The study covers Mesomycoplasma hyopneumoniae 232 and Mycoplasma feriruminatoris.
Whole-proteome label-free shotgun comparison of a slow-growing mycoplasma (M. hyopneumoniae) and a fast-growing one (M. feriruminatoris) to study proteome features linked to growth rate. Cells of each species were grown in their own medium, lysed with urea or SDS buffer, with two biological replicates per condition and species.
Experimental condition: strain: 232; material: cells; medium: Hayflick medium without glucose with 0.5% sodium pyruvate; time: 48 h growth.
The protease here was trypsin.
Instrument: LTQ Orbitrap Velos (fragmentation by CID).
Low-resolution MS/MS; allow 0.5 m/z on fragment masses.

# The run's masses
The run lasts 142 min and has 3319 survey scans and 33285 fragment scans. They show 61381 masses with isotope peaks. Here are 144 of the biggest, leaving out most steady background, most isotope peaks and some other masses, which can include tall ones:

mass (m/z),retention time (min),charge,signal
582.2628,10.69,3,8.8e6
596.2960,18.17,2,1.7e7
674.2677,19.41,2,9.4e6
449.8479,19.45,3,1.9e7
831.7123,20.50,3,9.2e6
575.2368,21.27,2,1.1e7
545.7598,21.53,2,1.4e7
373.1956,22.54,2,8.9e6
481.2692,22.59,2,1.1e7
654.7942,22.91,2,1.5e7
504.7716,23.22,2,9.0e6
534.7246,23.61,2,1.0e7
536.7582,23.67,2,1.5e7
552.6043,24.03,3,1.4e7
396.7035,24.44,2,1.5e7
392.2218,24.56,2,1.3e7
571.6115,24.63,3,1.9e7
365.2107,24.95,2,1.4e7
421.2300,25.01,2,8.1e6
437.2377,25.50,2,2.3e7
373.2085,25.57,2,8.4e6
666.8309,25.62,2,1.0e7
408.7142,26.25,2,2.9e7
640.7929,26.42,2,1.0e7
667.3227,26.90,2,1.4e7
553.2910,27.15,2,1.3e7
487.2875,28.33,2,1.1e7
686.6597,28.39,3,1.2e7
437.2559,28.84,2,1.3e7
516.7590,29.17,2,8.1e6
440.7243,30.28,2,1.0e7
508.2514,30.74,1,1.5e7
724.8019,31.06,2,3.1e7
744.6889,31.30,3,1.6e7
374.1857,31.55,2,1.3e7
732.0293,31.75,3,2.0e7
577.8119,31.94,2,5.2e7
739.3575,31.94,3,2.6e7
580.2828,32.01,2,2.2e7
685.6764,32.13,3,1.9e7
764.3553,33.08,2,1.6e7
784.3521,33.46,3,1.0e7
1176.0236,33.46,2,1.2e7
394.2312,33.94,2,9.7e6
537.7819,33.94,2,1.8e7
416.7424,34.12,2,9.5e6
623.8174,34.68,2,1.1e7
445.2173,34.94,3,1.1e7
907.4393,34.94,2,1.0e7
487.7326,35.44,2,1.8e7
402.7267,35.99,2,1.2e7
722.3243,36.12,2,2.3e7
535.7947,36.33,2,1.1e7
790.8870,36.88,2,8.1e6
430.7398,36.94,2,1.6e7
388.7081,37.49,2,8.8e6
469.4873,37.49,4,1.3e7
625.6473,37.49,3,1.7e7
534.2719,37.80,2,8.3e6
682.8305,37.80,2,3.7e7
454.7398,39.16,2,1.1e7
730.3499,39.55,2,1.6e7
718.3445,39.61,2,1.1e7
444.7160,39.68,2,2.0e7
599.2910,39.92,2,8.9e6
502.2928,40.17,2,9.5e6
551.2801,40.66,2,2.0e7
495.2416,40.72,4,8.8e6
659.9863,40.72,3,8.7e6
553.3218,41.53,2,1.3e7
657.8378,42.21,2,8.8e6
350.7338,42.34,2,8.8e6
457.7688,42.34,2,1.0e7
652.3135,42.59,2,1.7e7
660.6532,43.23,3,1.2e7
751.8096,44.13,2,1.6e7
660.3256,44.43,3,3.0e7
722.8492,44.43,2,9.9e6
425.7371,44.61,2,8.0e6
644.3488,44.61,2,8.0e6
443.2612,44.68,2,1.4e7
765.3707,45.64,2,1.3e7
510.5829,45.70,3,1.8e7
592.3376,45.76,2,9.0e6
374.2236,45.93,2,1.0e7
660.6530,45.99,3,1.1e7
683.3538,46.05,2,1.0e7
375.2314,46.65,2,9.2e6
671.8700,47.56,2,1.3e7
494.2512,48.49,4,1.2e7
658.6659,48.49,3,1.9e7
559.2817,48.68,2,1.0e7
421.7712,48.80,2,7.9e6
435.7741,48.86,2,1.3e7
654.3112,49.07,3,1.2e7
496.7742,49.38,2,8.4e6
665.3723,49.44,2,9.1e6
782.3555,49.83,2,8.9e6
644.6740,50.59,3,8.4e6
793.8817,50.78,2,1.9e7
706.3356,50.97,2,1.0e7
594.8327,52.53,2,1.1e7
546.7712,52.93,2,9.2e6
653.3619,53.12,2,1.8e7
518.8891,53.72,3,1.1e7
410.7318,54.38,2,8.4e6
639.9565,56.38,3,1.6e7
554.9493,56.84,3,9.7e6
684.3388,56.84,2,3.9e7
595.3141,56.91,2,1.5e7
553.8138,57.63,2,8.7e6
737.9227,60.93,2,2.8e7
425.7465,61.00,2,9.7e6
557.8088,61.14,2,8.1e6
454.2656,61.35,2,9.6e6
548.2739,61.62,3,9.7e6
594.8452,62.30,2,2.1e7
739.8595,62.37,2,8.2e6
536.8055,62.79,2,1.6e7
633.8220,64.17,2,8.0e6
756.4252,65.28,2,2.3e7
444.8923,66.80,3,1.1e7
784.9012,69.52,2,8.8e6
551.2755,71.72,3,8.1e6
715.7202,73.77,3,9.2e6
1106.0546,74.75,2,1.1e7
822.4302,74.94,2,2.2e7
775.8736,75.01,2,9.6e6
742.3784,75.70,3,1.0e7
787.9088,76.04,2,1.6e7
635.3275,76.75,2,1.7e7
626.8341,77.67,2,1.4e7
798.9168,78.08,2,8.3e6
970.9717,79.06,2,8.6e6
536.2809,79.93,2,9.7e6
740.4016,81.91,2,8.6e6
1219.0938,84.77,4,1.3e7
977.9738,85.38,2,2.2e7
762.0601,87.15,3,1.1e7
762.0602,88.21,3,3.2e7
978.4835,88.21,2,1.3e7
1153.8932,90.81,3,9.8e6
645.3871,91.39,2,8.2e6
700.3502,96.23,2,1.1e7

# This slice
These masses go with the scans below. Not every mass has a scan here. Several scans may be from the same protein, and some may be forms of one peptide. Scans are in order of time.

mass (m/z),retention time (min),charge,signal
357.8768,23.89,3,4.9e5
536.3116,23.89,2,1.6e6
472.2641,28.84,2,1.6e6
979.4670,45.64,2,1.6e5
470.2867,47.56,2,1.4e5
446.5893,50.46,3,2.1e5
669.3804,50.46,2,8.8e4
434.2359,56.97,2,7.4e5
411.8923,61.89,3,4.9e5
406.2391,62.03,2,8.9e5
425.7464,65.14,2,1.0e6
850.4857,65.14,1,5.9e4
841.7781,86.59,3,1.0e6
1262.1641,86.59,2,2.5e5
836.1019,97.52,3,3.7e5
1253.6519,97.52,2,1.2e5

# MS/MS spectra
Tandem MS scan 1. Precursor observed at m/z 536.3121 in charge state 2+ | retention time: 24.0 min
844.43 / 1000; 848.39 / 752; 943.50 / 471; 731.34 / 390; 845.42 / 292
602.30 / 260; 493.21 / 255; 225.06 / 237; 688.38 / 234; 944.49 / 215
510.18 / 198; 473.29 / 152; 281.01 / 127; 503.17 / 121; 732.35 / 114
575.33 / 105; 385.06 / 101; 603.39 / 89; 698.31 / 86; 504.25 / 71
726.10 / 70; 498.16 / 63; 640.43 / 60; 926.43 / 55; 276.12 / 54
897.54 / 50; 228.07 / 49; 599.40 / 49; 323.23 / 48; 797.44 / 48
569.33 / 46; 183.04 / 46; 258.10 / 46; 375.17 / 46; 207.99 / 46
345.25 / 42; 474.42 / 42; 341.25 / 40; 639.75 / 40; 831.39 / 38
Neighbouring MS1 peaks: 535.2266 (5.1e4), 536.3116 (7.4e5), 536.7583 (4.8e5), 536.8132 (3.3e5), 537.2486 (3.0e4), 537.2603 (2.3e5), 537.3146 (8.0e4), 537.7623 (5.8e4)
Best match: KVIEEQAVR, probability 0.99
Annotation:
- 844.43: y(7)
- 943.50: y(8)
- 731.34: y(6)
- 845.42: y(7) iso1
- 602.30: y(5)
- 944.49: y(8) iso1
- 473.29: y(4)
- 732.35: y(6) iso1
- 603.39: y(5) iso1
- 926.43: y(8)-NH3
- 897.54: b(8)
- 228.07: b(2)
- 599.40: b(5)
- 323.23: b(3)-H2O
- 345.25: y(3)
- 474.42: y(4) iso1
- 341.25: b(3)

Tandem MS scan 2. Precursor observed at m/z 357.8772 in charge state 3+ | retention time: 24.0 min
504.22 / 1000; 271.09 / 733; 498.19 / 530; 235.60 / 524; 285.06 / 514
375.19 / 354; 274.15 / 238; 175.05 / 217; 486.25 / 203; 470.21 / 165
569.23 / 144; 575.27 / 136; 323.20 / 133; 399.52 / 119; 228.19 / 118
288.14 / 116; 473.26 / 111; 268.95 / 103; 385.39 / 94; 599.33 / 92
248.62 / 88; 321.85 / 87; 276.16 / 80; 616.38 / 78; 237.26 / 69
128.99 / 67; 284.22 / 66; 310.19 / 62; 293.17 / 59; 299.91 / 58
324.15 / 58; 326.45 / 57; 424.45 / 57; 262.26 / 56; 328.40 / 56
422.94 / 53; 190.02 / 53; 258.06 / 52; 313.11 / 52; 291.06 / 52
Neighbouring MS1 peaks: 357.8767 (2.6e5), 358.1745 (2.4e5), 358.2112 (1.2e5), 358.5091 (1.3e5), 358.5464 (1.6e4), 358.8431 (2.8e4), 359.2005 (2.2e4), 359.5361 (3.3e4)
Same neutral mass as scan 1, at another charge and at about the same time. Shared peaks include that scan's b(2), b(5) and y(4).
Best match: KVIEEQAVR, probability 0.99
Annotation:
- 235.60: b(4)^2
- 274.15: y(2)
- 175.05: y(1)
- 470.21: b(4)
- 323.20: b(3)-H2O
- 228.19: b(2)
- 473.26: y(4)
- 599.33: b(5)
- 237.26: y(4)^2
- 422.94: y(7)^2

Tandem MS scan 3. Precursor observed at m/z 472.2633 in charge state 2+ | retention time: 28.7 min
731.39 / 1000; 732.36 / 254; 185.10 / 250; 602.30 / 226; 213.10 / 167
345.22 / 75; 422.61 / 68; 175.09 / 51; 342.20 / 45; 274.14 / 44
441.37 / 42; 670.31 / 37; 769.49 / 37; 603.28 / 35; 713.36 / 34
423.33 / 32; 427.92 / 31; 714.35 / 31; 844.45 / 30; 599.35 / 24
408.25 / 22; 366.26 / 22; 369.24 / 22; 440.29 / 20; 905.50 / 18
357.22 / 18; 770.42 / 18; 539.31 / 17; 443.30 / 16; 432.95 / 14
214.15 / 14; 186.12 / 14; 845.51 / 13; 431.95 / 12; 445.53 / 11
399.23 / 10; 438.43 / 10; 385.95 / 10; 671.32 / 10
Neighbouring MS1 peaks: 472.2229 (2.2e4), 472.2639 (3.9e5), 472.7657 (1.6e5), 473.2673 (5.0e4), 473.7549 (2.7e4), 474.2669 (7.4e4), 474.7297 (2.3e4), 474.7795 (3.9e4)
Relative to scan 1, this peptide measures about 128.10 Da lighter. Recurring here: that scan's y(3), y(5), y(6) and y(7). Shifted by that mass: that scan's b(3) to 213.10 (b(2) here), b(8) to 769.49 (b(7) here).
Best match: VIEEQAVR, probability 0.99
Annotation:
- 731.39: y(6)
- 732.36: y(6) iso1
- 185.10: a(2)
- 602.30: y(5)
- 213.10: b(2)
- 345.22: y(3)
- 175.09: y(1)
- 342.20: b(3)
- 274.14: y(2)
- 670.31: b(6)
- 769.49: b(7)
- 603.28: y(5) iso1
- 713.36: y(6)-H2O
- 844.45: y(7)
- 599.35: b(5)
- 366.26: y(6)^2
- 770.42: b(7) iso1
- 845.51: y(7) iso1
- 671.32: b(6) iso1

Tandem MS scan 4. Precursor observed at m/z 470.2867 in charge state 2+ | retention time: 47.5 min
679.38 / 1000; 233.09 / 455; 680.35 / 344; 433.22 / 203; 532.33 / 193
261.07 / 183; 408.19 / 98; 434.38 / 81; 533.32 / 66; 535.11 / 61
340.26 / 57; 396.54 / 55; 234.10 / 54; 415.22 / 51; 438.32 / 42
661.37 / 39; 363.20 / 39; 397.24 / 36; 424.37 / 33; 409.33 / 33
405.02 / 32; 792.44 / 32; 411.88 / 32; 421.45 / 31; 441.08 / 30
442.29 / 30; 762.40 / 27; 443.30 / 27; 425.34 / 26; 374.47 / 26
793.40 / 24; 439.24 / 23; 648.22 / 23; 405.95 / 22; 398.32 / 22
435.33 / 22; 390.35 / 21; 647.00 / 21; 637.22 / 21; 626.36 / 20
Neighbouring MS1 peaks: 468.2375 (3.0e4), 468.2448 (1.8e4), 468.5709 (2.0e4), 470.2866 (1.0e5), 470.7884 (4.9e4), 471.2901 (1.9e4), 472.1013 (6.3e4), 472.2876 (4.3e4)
Best match: FIFVGTKK, probability 0.98
Annotation:
- 679.38: y(6)
- 233.09: a(2)
- 680.35: y(6) iso1
- 433.22: y(4)
- 532.33: y(5)
- 261.07: b(2)
- 408.19: b(3)
- 434.38: y(4) iso1
- 533.32: y(5) iso1
- 415.22: y(4)-H2O
- 661.37: y(6)-H2O
- 409.33: b(3) iso1
- 792.44: y(7)

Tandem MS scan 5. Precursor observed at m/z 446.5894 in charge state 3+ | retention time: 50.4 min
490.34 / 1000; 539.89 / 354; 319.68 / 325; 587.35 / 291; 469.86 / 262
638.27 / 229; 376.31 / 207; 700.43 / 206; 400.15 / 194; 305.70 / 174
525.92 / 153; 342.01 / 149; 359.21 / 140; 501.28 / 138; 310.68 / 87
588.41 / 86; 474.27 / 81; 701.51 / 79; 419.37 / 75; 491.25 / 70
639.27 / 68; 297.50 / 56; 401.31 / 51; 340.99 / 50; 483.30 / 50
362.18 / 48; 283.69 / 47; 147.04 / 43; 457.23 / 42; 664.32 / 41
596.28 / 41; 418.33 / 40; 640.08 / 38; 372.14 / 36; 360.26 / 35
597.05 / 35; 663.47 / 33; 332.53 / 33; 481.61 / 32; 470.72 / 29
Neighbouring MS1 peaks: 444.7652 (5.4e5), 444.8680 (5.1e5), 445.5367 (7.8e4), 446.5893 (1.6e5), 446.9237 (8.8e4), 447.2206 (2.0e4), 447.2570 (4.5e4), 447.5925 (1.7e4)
Best match: RNETHIIDVLK, probability 0.99
Annotation:
- 490.34: b(8)^2
- 539.89: b(9)^2
- 319.68: b(5)^2
- 587.35: y(5)
- 469.86: y(8)^2
- 638.27: b(5)
- 376.31: b(6)^2
- 700.43: y(6)
- 400.15: b(3)
- 359.21: y(3)
- 501.28: b(4)
- 310.68: b(5)-H2O^2
- 588.41: y(5) iso1
- 474.27: y(4)
- 701.51: y(6) iso1
- 419.37: y(7)^2
- 639.27: b(5) iso1
- 401.31: b(3) iso1
- 483.30: b(4)-H2O
- 147.04: y(1)
- 457.23: y(4)-NH3
- 596.28: b(10)^2
- 372.14: a(3)
- 360.26: y(3) iso1

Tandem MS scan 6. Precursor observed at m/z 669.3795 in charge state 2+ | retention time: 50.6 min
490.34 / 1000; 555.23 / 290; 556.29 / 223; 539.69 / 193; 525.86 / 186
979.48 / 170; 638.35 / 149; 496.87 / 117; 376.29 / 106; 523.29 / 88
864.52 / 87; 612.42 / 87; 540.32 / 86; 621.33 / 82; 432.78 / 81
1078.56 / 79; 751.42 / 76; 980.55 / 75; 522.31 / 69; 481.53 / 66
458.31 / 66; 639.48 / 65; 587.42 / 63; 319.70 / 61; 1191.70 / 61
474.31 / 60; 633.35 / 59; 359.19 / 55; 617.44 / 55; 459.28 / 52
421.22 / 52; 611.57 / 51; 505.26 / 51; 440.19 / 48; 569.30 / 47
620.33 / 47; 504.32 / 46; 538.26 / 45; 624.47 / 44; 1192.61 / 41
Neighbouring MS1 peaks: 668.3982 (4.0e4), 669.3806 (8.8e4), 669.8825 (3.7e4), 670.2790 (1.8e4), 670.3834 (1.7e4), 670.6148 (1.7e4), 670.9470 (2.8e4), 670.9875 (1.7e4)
The same neutral mass as scan 5, at another charge and at about the same time. Recurring here: that scan's b(5), b(5)^2, b(6)^2, b(8)^2, y(3), y(4) and y(5).
Best match: RNETHIIDVLK, probability 0.98
Annotation:
- 490.34: b(8)^2
- 979.48: b(8)
- 638.35: b(5)
- 376.29: b(6)^2
- 864.52: b(7)
- 621.33: b(5)-NH3
- 432.78: b(7)^2
- 1078.56: b(9)
- 751.42: b(6)
- 980.55: b(8) iso1
- 639.48: b(5) iso1
- 587.42: y(5)
- 319.70: b(5)^2
- 1191.70: b(10)
- 474.31: y(4)
- 359.19: y(3)
- 620.33: b(5)-H2O
- 1192.61: b(10) iso1

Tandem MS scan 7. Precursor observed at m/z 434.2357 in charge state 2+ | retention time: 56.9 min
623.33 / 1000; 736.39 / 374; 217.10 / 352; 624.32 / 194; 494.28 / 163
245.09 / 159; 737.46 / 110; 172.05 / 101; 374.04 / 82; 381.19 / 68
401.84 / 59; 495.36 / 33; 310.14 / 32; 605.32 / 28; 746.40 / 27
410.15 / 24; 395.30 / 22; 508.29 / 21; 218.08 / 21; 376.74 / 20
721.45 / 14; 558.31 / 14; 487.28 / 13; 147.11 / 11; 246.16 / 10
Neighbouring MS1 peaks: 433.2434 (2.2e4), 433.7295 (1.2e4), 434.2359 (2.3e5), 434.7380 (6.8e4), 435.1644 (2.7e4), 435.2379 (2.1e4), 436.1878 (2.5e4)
Best match: MLEIAYK, probability 0.99
Annotation:
- 623.33: y(5)
- 736.39: y(6)
- 217.10: a(2)
- 624.32: y(5) iso1
- 494.28: y(4)
- 245.09: b(2)
- 737.46: y(6) iso1
- 374.04: b(3)
- 381.19: y(3)
- 495.36: y(4) iso1
- 310.14: y(2)
- 605.32: y(5)-H2O
- 558.31: b(5)
- 487.28: b(4)
- 147.11: y(1)

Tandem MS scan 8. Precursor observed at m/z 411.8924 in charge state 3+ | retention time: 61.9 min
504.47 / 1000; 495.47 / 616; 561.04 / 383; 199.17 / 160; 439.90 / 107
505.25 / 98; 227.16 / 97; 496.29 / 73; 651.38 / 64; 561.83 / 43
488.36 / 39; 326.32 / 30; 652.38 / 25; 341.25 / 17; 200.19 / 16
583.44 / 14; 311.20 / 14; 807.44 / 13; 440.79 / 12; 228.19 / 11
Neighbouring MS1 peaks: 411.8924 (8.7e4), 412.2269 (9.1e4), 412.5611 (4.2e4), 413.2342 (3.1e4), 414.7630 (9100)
Best match: LLEAGVYFGHK, probability 0.99
Annotation:
- 504.47: y(9)^2
- 495.47: y(9)-H2O^2
- 561.04: y(10)^2
- 199.17: a(2)
- 439.90: y(8)^2
- 227.16: b(2)
- 651.38: y(5)
- 488.36: y(4)
- 326.32: y(5)^2
- 652.38: y(5) iso1
- 341.25: y(3)
- 583.44: b(6)
- 807.44: y(7)

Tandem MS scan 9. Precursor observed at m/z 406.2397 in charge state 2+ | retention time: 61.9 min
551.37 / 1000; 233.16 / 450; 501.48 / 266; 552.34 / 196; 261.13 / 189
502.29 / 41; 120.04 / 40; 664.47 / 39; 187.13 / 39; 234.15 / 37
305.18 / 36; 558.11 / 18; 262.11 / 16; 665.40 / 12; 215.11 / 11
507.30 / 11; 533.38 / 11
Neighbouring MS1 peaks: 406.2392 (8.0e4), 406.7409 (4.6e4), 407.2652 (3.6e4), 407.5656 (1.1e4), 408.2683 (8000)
Relative to scan 4, the neutral mass is about 128.09 Da lighter. Shared peaks include scan 4's b(2). Shifted by that mass: scan 4's y(4) to 305.18 (y(3) here), y(6) to 551.37 (y(5) here), y(7) to 664.47 (y(6) here).
Best match: FIFVGTK, probability 0.99
Annotation:
- 551.37: y(5)
- 233.16: a(2)
- 552.34: y(5) iso1
- 261.13: b(2)
- 664.47: y(6)
- 305.18: y(3)
- 665.40: b(6)
- 507.30: b(4)

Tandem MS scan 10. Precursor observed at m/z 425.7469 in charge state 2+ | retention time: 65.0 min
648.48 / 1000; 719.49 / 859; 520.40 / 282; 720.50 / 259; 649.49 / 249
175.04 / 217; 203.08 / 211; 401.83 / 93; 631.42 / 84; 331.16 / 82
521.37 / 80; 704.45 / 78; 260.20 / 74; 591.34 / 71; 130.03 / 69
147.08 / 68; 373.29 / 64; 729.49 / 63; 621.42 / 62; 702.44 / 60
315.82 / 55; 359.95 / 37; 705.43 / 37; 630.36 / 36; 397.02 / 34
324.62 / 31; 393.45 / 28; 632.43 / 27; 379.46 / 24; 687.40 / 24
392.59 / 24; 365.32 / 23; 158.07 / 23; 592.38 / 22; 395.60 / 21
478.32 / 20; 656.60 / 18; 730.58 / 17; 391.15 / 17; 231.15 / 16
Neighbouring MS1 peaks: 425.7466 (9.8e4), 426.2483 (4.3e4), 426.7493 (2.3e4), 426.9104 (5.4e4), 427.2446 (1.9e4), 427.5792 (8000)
Best match: MAQFLLK, probability 0.99
Annotation:
- 648.48: y(5)
- 719.49: y(6)
- 520.40: y(4)
- 720.50: y(6) iso1
- 649.49: y(5) iso1
- 175.04: a(2)
- 203.08: b(2)
- 631.42: y(5)-NH3
- 331.16: b(3)
- 521.37: y(4) iso1
- 704.45: b(6)
- 260.20: y(2)
- 591.34: b(5)
- 130.03: y(1)-NH3
- 147.08: y(1)
- 373.29: y(3)
- 702.44: y(6)-NH3
- 705.43: b(6) iso1
- 632.43: y(5)-NH3 iso1
- 687.40: b(6)-NH3
- 592.38: b(5) iso1
- 478.32: b(4)

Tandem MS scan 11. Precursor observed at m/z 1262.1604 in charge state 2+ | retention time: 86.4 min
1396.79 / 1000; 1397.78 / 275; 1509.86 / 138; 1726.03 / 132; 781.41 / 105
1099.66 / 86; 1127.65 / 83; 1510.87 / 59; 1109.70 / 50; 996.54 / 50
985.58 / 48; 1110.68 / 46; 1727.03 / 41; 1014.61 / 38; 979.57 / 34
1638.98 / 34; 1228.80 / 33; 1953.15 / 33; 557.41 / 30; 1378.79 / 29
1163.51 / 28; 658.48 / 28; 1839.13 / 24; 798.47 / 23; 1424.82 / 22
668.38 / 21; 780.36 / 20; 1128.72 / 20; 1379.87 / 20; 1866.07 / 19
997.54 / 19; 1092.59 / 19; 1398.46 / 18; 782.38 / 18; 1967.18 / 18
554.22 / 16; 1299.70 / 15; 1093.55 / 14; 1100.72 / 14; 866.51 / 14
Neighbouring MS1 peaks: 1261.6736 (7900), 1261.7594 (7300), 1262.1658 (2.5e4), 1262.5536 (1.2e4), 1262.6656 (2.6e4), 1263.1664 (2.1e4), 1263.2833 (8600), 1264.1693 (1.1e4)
Best match: QSEILNISEIPAENPTETPIISK, probability 0.99
Annotation:
- 1396.79: y(13)
- 1397.78: y(13) iso1
- 1509.86: y(14)
- 1726.03: y(16)
- 781.41: b(7)-NH3
- 1099.66: y(10)
- 1127.65: b(10)
- 1109.70: b(10)-H2O
- 996.54: b(9)-H2O
- 985.58: y(9)
- 1727.03: y(16) iso1
- 1014.61: b(9)
- 1638.98: y(15)
- 1228.80: y(11)
- 1953.15: y(18)
- 557.41: y(5)
- 1378.79: y(13)-H2O
- 658.48: y(6)
- 1839.13: y(17)
- 798.47: b(7)
- 1424.82: b(13)
- 668.38: b(6)-NH3
- 780.36: b(7)-H2O
- 1128.72: b(10) iso1
- 1379.87: y(13)-H2O iso1
- 1866.07: b(17)
- 782.38: b(7)-NH3 iso1
- 1299.70: y(12)
- 1100.72: y(10) iso1

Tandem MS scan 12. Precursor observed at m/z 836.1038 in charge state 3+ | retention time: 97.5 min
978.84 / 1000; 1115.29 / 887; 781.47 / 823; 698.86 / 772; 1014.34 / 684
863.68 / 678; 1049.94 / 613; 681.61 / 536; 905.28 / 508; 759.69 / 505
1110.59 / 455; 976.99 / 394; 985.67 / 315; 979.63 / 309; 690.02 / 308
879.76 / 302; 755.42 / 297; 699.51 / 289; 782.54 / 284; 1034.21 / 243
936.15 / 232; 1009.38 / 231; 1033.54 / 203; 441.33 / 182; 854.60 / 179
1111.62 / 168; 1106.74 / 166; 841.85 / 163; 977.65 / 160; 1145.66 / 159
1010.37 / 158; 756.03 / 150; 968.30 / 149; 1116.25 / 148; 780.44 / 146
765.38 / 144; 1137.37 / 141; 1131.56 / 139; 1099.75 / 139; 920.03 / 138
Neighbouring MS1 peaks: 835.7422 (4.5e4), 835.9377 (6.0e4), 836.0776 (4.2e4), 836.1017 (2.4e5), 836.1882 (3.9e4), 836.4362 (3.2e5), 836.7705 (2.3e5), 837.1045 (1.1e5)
Against scan 11, the neutral mass is about 17.02 Da lighter. The peaks in common include scan 11's y(9) and y(10). Shifted by that mass: scan 11's b(7) to 781.47, b(10) to 1110.59.
Best match: [-17.0265]-QSEILNISEIPAENPTETPIISK, probability 0.90
Annotation:
- 781.47: b(7)
- 698.86: y(13)^2
- 863.68: y(16)^2
- 1110.59: b(10)
- 976.99: y(18)^2
- 985.67: y(9)
- 755.42: y(14)^2
- 782.54: b(7) iso1
- 1033.54: y(19)^2
- 441.33: b(4)
- 854.60: y(16)-H2O^2
- 1111.62: b(10) iso1
- 1145.66: y(21)-H2O^2
- 968.30: y(18)-H2O^2
- 1137.37: b(21)^2
- 1099.75: y(10)
- 920.03: y(17)^2

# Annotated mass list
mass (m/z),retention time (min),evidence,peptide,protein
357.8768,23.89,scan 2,KVIEEQAVR,rpsB
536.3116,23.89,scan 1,KVIEEQAVR,rpsB
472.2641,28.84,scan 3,VIEEQAVR,rpsB
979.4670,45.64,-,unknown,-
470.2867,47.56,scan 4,FIFVGTKK,rpsB
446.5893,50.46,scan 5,RNETHIIDVLK,rpsB
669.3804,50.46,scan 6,RNETHIIDVLK,rpsB
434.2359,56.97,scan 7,MLEIAYK,rpsB
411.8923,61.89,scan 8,LLEAGVYFGHK,rpsB
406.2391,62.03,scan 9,FIFVGTK,rpsB
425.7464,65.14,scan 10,MAQFLLK,rpsB
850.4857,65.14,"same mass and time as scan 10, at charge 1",MAQFLLK,rpsB
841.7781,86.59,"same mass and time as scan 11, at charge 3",QSEILNISEIPAENPTETPIISK,rpsB
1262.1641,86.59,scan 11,QSEILNISEIPAENPTETPIISK,rpsB
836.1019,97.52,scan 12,[-17.0265]-QSEILNISEIPAENPTETPIISK,rpsB
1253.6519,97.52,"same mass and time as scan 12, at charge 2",[-17.0265]-QSEILNISEIPAENPTETPIISK,rpsB

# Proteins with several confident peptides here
- Scans 1, 2, 3, 4, 5, 6, 7, 8, 9, 10, 11 and 12: 9 peptides of Small ribosomal subunit protein uS2 (rpsB, Q601Z3, Mesomycoplasma hyopneumoniae). These scans cover residues 16-38, 41-51, 59-65, 68-78, 82-88, 100-107 and 111-119 of its 318 residues.